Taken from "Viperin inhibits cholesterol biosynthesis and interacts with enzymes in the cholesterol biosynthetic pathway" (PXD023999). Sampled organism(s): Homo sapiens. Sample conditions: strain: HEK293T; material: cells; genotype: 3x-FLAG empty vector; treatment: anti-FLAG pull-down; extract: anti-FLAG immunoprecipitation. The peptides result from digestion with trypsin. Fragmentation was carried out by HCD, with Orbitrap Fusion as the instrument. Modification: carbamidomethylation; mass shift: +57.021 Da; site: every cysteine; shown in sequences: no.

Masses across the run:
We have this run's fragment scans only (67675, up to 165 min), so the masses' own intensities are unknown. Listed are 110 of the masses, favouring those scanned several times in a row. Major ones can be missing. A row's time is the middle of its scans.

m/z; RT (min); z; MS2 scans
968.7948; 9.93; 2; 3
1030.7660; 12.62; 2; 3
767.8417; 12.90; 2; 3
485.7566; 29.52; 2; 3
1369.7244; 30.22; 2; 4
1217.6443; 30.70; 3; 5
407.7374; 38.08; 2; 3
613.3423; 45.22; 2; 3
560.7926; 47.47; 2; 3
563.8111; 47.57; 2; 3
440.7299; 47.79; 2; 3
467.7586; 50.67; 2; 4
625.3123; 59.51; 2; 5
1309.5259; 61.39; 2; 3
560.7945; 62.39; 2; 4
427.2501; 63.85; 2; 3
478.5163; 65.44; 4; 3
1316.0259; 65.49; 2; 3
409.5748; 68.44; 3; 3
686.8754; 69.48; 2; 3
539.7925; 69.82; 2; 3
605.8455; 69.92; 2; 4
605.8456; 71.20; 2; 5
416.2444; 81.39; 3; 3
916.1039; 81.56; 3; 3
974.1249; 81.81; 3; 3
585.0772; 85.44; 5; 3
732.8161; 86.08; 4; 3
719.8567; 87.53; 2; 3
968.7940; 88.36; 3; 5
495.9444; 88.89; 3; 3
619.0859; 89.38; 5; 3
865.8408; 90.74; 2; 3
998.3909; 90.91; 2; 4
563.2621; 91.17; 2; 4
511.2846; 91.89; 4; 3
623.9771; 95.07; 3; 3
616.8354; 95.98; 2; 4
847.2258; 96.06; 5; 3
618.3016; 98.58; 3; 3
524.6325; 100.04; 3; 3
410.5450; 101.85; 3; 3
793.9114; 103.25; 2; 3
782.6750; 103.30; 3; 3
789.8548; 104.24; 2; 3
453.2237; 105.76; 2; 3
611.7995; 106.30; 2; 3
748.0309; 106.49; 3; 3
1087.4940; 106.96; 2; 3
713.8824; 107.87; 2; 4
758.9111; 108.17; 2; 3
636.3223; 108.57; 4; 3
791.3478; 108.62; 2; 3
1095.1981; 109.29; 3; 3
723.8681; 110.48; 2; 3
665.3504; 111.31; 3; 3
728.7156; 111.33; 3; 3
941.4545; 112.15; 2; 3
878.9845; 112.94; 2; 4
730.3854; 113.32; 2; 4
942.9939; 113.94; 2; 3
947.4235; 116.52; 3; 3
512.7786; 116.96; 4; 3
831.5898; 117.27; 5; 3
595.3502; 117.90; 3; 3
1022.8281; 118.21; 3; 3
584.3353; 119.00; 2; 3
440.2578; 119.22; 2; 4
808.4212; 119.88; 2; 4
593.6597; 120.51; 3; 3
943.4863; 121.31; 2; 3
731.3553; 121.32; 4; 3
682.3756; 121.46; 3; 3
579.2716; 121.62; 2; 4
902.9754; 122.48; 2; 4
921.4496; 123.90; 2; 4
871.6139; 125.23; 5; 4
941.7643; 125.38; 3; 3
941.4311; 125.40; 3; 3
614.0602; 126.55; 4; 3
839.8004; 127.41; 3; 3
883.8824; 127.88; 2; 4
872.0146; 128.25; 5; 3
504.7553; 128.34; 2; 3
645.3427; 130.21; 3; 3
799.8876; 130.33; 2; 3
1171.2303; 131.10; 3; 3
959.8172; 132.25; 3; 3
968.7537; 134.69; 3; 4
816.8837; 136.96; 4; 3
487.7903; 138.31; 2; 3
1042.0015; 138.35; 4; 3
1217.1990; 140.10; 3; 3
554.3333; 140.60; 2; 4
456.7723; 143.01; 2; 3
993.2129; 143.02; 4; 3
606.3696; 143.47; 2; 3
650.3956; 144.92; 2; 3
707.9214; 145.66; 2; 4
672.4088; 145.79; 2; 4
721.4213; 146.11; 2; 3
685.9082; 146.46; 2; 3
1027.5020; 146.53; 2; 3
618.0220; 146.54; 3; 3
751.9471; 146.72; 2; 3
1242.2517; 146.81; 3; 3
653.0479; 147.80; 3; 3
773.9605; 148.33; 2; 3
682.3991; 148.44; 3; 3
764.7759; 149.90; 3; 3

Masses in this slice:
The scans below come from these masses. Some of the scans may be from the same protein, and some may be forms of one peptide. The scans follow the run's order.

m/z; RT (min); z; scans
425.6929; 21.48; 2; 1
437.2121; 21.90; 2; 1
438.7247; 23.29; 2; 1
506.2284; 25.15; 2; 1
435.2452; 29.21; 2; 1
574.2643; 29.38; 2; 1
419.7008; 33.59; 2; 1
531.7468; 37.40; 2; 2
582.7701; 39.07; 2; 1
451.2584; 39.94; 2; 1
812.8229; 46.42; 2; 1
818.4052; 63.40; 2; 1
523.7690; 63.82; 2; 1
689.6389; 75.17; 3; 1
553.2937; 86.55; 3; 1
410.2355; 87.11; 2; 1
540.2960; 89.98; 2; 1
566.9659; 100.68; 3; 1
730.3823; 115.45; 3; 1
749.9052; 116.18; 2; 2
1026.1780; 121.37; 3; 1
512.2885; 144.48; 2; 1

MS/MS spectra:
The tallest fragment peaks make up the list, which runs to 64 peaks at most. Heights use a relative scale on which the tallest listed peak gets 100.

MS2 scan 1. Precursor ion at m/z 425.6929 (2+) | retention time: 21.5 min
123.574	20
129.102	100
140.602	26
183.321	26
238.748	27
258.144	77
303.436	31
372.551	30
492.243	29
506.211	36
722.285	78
Likeliest peptide: KSEDDEK
Estimated probability: 0.90
Matched peaks: y1-H2O at 129.10, y6 at 722.29, y2-H2O at 258.14, y4 at 506.21

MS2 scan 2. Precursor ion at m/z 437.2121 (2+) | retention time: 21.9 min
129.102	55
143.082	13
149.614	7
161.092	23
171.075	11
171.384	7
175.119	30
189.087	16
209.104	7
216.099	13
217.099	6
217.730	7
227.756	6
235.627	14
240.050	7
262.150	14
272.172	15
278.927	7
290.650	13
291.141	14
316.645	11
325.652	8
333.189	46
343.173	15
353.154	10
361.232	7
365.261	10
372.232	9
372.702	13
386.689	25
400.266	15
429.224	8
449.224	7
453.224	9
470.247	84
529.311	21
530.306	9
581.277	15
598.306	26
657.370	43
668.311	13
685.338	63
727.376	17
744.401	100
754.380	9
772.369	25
Likeliest peptide: TSSQHASR
Estimated probability: 0.99
Matched peaks: y4 at 470.25, y6 at 685.34, y3 at 333.19, y1 at 175.12, y5 at 598.31, y7²⁺ at 386.69, y7 at 772.37, a2 at 161.09, b2 at 189.09, y5-NH3 at 581.28, y6²⁺ at 343.17, y4²⁺ at 235.63, y2 at 262.15, y5-NH3²⁺ at 291.14, int. SQ at 216.10, y5-H2O²⁺ at 290.65, y6-NH3 at 668.31, b2-H2O at 171.08, int. SQH at 353.15, y4-NH3 at 453.22, int. HA at 209.10

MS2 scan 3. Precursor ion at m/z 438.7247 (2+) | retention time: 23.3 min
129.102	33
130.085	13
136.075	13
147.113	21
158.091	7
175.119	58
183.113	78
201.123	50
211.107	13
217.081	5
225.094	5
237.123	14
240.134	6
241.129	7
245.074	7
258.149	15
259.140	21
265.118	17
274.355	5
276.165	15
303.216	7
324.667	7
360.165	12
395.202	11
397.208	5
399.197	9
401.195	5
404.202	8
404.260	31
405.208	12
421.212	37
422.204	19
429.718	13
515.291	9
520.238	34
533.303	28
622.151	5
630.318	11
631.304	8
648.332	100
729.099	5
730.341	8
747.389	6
Likeliest peptide: EVDETRK
Estimated probability: 0.99
Matched peaks: y5 at 648.33, a2 at 201.12, y1-H2O at 129.10, y3 at 404.26, y4 at 533.30, y1 at 147.11, y4-H2O²⁺ at 258.15, p-H2O²⁺ at 429.72, b2-H2O at 211.11, y1-NH3 at 130.09, y5-H2O at 630.32, y4-H2O at 515.29, b6 at 730.34, y5-NH3 at 631.30, y2 at 303.22, y5²⁺ at 324.67, y6 at 747.39

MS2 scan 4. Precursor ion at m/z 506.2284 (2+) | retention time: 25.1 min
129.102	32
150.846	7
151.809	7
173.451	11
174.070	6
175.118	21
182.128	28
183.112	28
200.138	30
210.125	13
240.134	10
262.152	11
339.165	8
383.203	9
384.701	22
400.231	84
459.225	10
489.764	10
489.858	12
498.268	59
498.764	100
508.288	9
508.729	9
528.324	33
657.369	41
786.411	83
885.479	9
Likeliest peptide: CYCKPQR
Estimated probability: 0.85
Matched peaks: y3 at 400.23, y4 at 528.32, y1 at 175.12, y3-NH3 at 383.20

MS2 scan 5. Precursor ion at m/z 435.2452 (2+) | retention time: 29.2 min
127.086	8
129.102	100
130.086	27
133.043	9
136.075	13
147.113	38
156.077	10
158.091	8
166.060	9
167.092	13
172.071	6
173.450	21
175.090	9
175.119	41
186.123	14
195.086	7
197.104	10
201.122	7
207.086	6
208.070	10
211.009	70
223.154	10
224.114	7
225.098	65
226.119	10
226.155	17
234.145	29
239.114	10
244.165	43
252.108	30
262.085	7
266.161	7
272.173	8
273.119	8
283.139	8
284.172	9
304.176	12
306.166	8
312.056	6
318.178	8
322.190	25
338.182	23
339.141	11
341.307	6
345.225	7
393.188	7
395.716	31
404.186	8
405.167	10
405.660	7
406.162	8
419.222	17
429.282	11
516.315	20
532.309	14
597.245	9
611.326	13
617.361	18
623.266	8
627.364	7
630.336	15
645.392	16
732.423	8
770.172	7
Likeliest peptide: SHIITGNK
Estimated probability: 0.99
Matched peaks: y1-H2O at 129.10, b2 at 225.10, y1 at 147.11, y1-NH3 at 130.09, b3 at 338.18, y4 at 419.22, y6 at 645.39, y5 at 532.31, a2 at 197.10, y3 at 318.18, int. TGN at 273.12, b2-H2O at 207.09

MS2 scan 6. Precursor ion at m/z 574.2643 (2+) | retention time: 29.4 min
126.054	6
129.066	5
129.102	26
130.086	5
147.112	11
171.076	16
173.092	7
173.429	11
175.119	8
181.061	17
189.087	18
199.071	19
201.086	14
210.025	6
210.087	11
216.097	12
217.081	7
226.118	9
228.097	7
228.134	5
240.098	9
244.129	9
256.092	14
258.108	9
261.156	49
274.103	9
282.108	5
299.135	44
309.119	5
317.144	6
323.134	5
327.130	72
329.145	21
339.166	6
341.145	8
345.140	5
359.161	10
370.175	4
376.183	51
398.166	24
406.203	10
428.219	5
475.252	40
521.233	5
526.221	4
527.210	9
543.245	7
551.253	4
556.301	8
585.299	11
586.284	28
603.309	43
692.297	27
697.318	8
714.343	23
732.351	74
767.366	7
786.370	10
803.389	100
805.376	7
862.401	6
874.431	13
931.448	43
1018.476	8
Likeliest peptide: ESGAAEQVDNK
Estimated probability: 0.99
Matched peaks: y7 at 803.39, y6 at 732.35, b4-H2O at 327.13, y3 at 376.18, y2 at 261.16, y5 at 603.31, y9 at 931.45, y4 at 475.25, y5-NH3 at 586.28, y1-H2O at 129.10, b5-H2O at 398.17, y6-H2O at 714.34, int. AEQ at 329.15, b2-H2O at 199.07, a2 at 189.09, b3-H2O at 256.09, int. AE at 201.09, y8 at 874.43, int. SGA at 216.10, y5-H2O at 585.30, y1 at 147.11, int. EQ at 258.11, b3 at 274.10, b6-H2O at 527.21, int. EQ-H2O at 240.10, y2-NH3 at 244.13, y10 at 1018.48, int. AE-CO at 173.09, b2 at 217.08, a4 at 317.14, y1-NH3 at 130.09, b4 at 345.14, int. QV at 228.13, int. GA at 129.07

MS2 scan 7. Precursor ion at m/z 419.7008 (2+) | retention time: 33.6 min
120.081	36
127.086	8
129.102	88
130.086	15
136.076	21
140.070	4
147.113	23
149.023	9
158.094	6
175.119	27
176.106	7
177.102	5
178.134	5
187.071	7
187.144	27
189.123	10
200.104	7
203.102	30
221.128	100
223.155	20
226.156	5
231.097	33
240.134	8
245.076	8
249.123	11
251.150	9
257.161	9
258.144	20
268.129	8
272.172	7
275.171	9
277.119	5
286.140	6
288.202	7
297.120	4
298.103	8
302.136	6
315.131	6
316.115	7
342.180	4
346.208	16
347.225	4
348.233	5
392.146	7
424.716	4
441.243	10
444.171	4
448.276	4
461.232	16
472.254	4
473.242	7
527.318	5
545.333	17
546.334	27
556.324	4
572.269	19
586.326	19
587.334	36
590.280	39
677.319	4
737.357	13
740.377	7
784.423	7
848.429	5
Likeliest peptide: TFEDAQK
Estimated probability: 0.99
Matched peaks: a2 at 221.13, y1-H2O at 129.10, y5 at 590.28, imm F at 120.08, y1 at 147.11, y2-NH3 at 258.14, y5-H2O at 572.27, y4 at 461.23, y3 at 346.21, y1-NH3 at 130.09, b2 at 249.12, y2 at 275.17, y2-H2O at 257.16, int. EDA-H2O at 298.10, int. FED at 392.15, int. EDA at 316.12, int. DAQ at 315.13, int. EDAQ at 444.17

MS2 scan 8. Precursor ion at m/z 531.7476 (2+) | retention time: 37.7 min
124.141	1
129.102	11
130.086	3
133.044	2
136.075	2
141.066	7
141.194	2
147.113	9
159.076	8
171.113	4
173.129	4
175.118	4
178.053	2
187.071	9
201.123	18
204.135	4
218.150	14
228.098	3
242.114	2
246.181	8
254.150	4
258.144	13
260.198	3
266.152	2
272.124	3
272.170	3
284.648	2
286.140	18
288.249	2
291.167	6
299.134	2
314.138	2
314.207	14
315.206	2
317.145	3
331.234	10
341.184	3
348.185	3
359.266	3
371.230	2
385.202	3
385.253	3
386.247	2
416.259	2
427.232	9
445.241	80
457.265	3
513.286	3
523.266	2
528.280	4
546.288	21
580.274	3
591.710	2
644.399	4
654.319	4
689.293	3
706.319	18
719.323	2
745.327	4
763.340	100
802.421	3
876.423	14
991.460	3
Likeliest peptide: ADIGCTPGSGK
Estimated probability: 0.99
Matched peaks: y8 at 763.34, y5 at 445.24, y6 at 546.29, int. DIG at 286.14, y7 at 706.32, y9 at 876.42, y1-H2O at 129.10, y5-H2O at 427.23, b2 at 187.07, y1 at 147.11, a2 at 159.08, y3 at 291.17, y8-H2O at 745.33, y2 at 204.14, y6-H2O at 528.28, int. IG at 171.11, y7-NH3 at 689.29, y10 at 991.46, y1-NH3 at 130.09, y4 at 348.19, imm C(cam) at 133.04, int. PGSG at 299.13, int. PGS at 242.11

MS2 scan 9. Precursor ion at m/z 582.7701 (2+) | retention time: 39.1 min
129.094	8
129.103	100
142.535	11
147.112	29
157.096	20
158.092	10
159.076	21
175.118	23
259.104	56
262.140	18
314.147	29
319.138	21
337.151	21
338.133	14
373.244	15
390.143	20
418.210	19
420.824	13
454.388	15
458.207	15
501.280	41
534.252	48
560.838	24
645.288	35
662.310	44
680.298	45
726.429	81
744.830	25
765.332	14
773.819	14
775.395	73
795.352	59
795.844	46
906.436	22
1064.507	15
Likeliest peptide: SGNMIQSANDK
Estimated probability: 0.99
Matched peaks: y1-H2O at 129.10, y7 at 775.40, b3 at 259.10, y5 at 534.25, y6 at 662.31, y6-NH3 at 645.29, y1 at 147.11, y8 at 906.44, b4 at 390.14, y2 at 262.14

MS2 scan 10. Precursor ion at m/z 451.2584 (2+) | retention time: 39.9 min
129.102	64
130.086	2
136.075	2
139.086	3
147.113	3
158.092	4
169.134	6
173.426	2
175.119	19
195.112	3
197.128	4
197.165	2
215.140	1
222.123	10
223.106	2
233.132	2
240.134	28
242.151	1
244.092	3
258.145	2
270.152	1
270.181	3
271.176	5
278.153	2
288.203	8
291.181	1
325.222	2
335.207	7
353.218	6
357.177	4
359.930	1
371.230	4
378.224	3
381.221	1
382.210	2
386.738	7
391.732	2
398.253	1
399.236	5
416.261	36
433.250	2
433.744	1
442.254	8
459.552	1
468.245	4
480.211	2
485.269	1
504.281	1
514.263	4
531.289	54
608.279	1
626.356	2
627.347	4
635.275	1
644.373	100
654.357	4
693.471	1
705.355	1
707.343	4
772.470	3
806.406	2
Likeliest peptide: EKLDQLR
Estimated probability: 0.50
Alternatives: EKLDQIR (0.50)
The sequence fits with Ile and with Leu.
Matched peaks (first sequence): y5 at 644.37, y4 at 531.29, y3 at 416.26, b2-H2O at 240.13, y1 at 175.12, y2 at 288.20, p-H2O²⁺ at 442.25, y6²⁺ at 386.74, b3-H2O at 353.22, y3-NH3 at 399.24, y2-NH3 at 271.18, y5-NH3 at 627.35, b4-H2O at 468.25, int. LDQ at 357.18, b3 at 371.23, y1-NH3 at 158.09, y4-NH3 at 514.26, y6-NH3²⁺ at 378.22, int. DQ at 244.09, y6 at 772.47, b2 at 258.15, y5-H2O at 626.36, int. QL at 242.15, y3-H2O at 398.25, int. KLDQ at 485.27

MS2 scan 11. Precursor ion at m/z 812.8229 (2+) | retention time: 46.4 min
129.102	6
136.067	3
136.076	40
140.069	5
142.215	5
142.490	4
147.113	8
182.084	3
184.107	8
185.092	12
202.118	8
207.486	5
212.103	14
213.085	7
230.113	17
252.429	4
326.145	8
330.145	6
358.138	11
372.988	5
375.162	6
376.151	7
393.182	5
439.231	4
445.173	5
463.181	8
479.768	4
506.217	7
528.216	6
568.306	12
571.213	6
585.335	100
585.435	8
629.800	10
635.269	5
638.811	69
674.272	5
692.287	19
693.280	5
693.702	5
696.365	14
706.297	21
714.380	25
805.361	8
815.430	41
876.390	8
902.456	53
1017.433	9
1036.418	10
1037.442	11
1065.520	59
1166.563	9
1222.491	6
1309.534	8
Likeliest peptide: EGESGECAVAESEDR
Estimated probability: 0.90
Matched peaks: y6 at 706.30, y9 at 1036.42, y7 at 805.36, y12 at 1309.53, y8 at 876.39, y4 at 506.22, y11 at 1222.49, y5 at 635.27

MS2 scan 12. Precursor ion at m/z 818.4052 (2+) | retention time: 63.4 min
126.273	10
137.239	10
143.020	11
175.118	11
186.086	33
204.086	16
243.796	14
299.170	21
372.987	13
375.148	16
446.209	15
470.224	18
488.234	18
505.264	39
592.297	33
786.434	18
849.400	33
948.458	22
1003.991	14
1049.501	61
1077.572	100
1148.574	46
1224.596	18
Likeliest peptide: TDTGIVTVEQSPSSSK
Estimated probability: 0.90
Matched peaks: y10 at 1049.50, y11 at 1148.57, y5 at 505.26, y6 at 592.30, y8 at 849.40, y9 at 948.46, b5 at 488.23, b5-H2O at 470.22, b4 at 375.15

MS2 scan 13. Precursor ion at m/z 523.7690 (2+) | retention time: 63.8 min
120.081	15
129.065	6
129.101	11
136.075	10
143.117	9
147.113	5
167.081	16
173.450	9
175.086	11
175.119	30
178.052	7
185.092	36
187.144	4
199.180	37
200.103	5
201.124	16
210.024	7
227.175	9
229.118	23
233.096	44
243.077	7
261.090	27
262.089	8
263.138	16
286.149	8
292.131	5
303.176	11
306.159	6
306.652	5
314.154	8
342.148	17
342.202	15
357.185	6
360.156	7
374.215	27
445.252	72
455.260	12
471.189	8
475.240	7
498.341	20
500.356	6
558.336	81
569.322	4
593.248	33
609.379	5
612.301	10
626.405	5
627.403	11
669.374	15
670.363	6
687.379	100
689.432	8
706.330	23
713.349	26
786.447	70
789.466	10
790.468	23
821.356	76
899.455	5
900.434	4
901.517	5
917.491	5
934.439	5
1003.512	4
Likeliest peptide: EMVELAAQR
Estimated probability: 0.99
Matched peaks: y6 at 687.38, y5 at 558.34, y4 at 445.25, y7 at 786.45, a2 at 233.10, y1 at 175.12, b2 at 261.09, y3 at 374.22, int. VE at 229.12, b3-H2O at 342.15, int. VE-CO at 201.12, int. VEL at 342.20, y6-H2O at 669.37, y2 at 303.18, b4-H2O at 471.19, y2-NH3 at 286.15, b3 at 360.16, b2-H2O at 243.08, y3-NH3 at 357.19, y8 at 917.49, int. AQ at 200.10

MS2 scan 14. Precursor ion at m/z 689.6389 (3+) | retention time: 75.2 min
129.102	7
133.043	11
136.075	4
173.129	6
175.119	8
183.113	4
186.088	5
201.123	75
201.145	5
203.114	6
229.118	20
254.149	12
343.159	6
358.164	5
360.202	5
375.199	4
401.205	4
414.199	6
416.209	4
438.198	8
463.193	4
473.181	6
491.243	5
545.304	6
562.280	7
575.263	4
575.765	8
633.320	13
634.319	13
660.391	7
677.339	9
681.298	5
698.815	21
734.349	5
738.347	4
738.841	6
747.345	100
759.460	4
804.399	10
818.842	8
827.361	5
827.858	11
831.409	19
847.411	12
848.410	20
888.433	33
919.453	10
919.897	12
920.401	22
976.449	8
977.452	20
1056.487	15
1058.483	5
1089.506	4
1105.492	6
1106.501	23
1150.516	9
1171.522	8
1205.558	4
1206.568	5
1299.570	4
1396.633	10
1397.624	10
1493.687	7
Likeliest peptide: DLGGACPPQDHDMQGLAER
Estimated probability: 0.99
Matched peaks: y13²⁺ at 747.35, a2 at 201.12, y17²⁺+i at 920.40, y12²⁺ at 698.82, b2 at 229.12, y9 at 1056.49, y17²⁺ at 919.90, imm C(cam) at 133.04, y12+i at 1397.62, y7 at 804.40, y12 at 1396.63, y1 at 175.12, y18²⁺ at 976.45, int. PPQD at 438.20, y10 at 1171.52, y14-NH3²⁺ at 818.84, y13 at 1493.69, b4 at 343.16, y13-NH3²⁺ at 738.84, y5 at 545.30, b5 at 414.20, int. QG at 186.09, y14²⁺ at 827.36, y13-H2O²⁺ at 738.35, y11 at 1299.57, y3 at 375.20

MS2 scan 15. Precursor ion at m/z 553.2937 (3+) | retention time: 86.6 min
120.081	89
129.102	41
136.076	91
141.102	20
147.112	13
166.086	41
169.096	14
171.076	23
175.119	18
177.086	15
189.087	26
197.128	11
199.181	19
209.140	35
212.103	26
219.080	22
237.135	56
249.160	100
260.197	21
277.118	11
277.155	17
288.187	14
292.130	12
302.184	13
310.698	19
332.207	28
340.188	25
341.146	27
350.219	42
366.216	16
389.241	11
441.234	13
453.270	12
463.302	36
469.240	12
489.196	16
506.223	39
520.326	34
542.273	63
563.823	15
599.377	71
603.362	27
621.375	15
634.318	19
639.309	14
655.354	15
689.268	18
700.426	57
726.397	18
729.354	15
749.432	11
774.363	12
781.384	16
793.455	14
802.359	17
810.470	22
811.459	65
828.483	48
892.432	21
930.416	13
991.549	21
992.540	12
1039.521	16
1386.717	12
Likeliest peptide: HVILGTQQFKPNEF
Estimated probability: 0.99
Matched peaks: imm F at 120.08, b2 at 237.14, b3 at 350.22, y1 at 166.09, y4 at 506.22, b4 at 463.30, a2 at 209.14, b5 at 520.33, b3-H2O at 332.21, int. PNE at 341.15, b6-H2O at 603.36, y7-NH3 at 892.43, y5 at 634.32, y6 at 781.38, y4-NH3 at 489.20, b7-H2O²⁺ at 366.22, b6 at 621.38, b6-H2O²⁺ at 302.18, int. KPNE at 469.24, y2-H2O at 277.12, b7 at 749.43

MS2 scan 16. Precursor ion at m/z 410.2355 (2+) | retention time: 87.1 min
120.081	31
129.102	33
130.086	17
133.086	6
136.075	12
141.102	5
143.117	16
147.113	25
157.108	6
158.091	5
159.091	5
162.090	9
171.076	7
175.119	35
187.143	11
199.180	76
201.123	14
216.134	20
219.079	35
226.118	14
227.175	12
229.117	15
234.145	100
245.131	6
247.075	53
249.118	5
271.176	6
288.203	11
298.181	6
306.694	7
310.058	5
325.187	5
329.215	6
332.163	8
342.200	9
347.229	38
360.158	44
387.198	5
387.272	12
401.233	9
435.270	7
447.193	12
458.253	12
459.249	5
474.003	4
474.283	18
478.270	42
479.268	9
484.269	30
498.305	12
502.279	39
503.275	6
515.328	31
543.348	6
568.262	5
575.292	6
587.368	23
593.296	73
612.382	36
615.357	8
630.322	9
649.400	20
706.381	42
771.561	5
Likeliest peptide: LLDMLSK
Estimated probability: 0.99
Matched peaks: y2 at 234.15, a2 at 199.18, y5 at 593.30, int. LDM at 360.16, y6 at 706.38, y4 at 478.27, y3 at 347.23, y1-H2O at 129.10, y1 at 147.11, y2-H2O at 216.13, y1-NH3 at 130.09, b2 at 227.18, int. DMLS at 447.19, b3 at 342.20, p-H2O²⁺ at 401.23, int. MLS at 332.16, y3-H2O at 329.22

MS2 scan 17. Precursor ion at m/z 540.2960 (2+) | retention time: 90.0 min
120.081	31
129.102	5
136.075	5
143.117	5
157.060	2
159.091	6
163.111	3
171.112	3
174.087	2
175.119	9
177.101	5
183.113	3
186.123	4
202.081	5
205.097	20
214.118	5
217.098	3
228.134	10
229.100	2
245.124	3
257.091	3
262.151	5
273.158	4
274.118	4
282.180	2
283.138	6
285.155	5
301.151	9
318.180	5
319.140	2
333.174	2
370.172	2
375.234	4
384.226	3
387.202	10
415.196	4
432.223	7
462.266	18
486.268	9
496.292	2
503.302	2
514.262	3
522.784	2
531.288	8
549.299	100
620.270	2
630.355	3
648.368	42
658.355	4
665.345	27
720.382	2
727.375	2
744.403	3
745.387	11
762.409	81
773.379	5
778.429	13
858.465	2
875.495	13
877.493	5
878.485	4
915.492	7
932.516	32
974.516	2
Likeliest peptide: FGLNVSSISR
Estimated probability: 0.99
Matched peaks: y5 at 549.30, y7 at 762.41, y6 at 648.37, y9 at 932.52, imm F at 120.08, b2 at 205.10, y4 at 462.27, y8 at 875.50, y7-NH3 at 745.39, int. LN at 228.13, y1 at 175.12, int. NVS at 301.15, b5 at 531.29, b4 at 432.22, y9-NH3 at 915.49, int. NVS-H2O at 283.14, int. GLN at 285.16, int. GL-CO at 143.12, b3 at 318.18, a2 at 177.10, int. NV at 214.12, y2 at 262.15, y3 at 375.23, b4-NH3 at 415.20, int. NV-CO at 186.12, y2-NH3 at 245.12, int. GL at 171.11, y7-H2O at 744.40, y6-H2O at 630.36, int. GLNV at 384.23, b5-NH3 at 514.26, y8-NH3 at 858.47

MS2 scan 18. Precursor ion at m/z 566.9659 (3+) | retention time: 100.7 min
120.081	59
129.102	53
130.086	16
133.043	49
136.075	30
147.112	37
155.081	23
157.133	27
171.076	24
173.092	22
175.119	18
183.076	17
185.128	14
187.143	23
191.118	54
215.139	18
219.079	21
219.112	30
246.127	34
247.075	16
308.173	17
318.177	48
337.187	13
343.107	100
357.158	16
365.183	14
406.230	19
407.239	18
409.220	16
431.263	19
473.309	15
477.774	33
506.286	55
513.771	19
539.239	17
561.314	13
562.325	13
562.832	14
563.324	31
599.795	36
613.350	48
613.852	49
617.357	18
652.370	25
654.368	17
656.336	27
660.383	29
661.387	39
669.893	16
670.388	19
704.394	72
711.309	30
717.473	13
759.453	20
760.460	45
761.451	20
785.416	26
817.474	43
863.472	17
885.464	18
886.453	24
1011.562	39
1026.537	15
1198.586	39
Likeliest peptide: EACITLGHLSSVLGNK
Estimated probability: 0.99
Matched peaks: b3-H2O at 343.11, y7 at 704.39, y10²⁺ at 506.29, y1-H2O at 129.10, imm C(cam) at 133.04, y12²⁺+i at 613.85, y12²⁺ at 613.35, y3 at 318.18, y8 at 817.47, y10 at 1011.56, y13-NH3²⁺ at 661.39, y1 at 147.11, y9²⁺ at 477.77, y15²⁺ at 785.42, a2 at 173.09, y4 at 431.26, y6 at 617.36, b2-H2O at 183.08, int. LGH at 308.17, y13²⁺ at 669.89, int. TLGH at 409.22, y1-NH3 at 130.09, y11²⁺ at 562.83

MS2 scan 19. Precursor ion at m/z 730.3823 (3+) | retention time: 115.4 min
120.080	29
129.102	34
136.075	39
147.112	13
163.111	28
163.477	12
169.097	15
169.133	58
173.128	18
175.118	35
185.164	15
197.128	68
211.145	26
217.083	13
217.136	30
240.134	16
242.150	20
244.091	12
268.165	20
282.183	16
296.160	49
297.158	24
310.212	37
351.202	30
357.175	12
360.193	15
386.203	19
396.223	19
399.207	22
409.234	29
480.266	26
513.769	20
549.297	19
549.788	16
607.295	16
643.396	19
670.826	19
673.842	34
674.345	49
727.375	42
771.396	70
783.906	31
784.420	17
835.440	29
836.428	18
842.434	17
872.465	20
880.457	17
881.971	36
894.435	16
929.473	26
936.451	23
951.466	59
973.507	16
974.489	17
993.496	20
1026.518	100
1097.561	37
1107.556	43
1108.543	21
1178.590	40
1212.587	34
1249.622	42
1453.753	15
Likeliest peptide: (pyro)-QALMPVILQDAPSAPGHAPHR
Estimated probability: 0.99
Matched peaks: y10 at 1026.52, y7 at 771.40, b3 at 296.16, y6 at 674.35, y14²⁺ at 727.38, int. PVI at 310.21, y11 at 1097.56, y17²⁺ at 881.97, y1 at 175.12, y12 at 1212.59, y15²⁺ at 783.91, y3 at 409.23, y9 at 929.47, y4 at 480.27, y10²⁺ at 513.77, a3 at 268.17, y13²⁺ at 670.83, y7²⁺ at 386.20, y8 at 842.43, y14 at 1453.75, int. LQD at 357.18

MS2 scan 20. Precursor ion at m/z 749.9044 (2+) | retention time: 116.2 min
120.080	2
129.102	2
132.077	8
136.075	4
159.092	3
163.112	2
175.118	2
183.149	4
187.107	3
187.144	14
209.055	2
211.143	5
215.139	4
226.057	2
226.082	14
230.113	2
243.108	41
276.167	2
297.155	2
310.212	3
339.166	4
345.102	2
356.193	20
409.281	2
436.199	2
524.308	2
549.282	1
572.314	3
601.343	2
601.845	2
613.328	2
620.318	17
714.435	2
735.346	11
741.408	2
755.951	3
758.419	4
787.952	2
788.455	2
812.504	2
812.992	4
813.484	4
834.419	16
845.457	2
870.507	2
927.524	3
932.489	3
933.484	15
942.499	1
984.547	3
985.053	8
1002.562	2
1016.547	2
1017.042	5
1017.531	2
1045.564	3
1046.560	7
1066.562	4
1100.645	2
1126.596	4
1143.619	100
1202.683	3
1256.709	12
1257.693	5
Likeliest peptide: NQLPLVVDAICTR
Estimated probability: 0.99
Matched peaks: y10 at 1143.62, b2 at 243.11, b3 at 356.19, y5 at 620.32, y7 at 834.42, y8 at 933.48, b2-NH3 at 226.08, y11 at 1256.71, y6 at 735.35, y9 at 1046.56, int. LP at 211.14, int. LP-CO at 183.15, b3-NH3 at 339.17, y10-NH3 at 1126.60, int. PLV at 310.21, y10²⁺ at 572.31, y1 at 175.12, int. PLVVD at 524.31, int. PLVV at 409.28, y3 at 436.20, y2 at 276.17, y4 at 549.28

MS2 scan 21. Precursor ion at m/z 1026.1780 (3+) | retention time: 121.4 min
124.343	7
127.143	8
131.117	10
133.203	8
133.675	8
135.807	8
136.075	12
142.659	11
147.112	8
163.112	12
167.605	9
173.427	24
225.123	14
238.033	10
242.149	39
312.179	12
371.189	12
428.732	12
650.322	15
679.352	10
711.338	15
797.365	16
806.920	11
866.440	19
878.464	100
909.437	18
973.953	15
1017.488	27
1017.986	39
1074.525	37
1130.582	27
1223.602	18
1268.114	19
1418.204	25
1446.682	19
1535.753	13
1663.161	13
Likeliest peptide: not identified

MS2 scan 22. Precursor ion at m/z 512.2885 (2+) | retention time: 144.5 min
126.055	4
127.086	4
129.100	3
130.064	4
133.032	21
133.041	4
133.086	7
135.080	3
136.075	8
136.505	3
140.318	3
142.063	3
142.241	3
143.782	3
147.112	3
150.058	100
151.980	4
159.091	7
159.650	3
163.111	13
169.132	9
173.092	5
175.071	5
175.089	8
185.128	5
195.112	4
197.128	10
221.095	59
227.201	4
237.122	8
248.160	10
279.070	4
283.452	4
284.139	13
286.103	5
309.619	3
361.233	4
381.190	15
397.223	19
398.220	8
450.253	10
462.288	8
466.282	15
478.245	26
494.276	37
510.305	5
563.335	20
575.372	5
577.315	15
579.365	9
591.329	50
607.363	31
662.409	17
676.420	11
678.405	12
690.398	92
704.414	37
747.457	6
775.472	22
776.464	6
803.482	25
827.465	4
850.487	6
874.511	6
Likeliest peptide: PVHSRGDKK
Estimated probability: 0.85
Matched peaks: y6 at 690.40, b5 at 577.32, b2 at 197.13, a2 at 169.13, y7 at 827.47, y1-H2O at 129.10, y1 at 147.11

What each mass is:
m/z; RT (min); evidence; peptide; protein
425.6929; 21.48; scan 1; KSEDDEK; SARNP
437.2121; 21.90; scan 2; TSSQHASR; GBF1
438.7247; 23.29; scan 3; EVDETRK; PFDN2
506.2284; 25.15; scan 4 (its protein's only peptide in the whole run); CYCKPQR; ADCYAP1R1 (rests on one peptide)
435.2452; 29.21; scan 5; SHIITGNK; CDC7
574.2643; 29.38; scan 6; ESGAAEQVDNK; ANKFY1
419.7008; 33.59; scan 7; TFEDAQK; PAF1
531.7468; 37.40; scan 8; ADIGCTPGSGK; C3
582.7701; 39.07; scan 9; SGNMIQSANDK; CLASP1
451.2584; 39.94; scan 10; EKLDQLR (I or L uncertain); TCP1 (or a close relative)
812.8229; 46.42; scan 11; EGESGECAVAESEDR; BOD1L1
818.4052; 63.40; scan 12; TDTGIVTVEQSPSSSK; BOD1L1
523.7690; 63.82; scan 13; EMVELAAQR; CPSF3
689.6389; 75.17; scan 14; DLGGACPPQDHDMQGLAER; PRKD2
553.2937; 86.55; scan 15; HVILGTQQFKPNEF; EIF3D
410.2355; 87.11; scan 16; LLDMLSK; ANKFY1
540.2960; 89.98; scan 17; FGLNVSSISR; SARNP
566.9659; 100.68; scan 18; EACITLGHLSSVLGNK; CLASP1
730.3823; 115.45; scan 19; (pyro)-QALMPVILQDAPSAPGHAPHR; PRKD2
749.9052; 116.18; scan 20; NQLPLVVDAICTR; ANKFY1
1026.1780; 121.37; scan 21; no label; -
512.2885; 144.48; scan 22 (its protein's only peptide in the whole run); PVHSRGDKK; BRMS1L (rests on one peptide)

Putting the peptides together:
- Scans 1 and 17: 2 peptides of SAP domain-containing ribonucleoprotein (SARNP, P82979). These scans cover residues 157-173 of its 210 residues.
- Scans 6, 16 and 20: 3 peptides of Rabankyrin-5 (ANKFY1, Q9P2R3). These scans cover residues 665-677, 860-870 and 1094-1100 of its 1169 residues.
- Scans 9 and 18: 2 peptides of CLIP-associating protein 1 (CLASP1, Q7Z460). These scans cover residues 229-239 and 387-402 of its 1538 residues.
- Scans 11 and 12: 2 peptides of Biorientation of chromosomes in cell division protein 1-like 1 (BOD1L1, Q8NFC6). These scans cover residues 1612-1626 and 2895-2910 of its 3051 residues.
- Scans 14 and 19: 2 peptides of Serine/threonine-protein kinase D2 (PRKD2, Q9BZL6). These scans cover residues 506-526 and 856-874 of its 878 residues.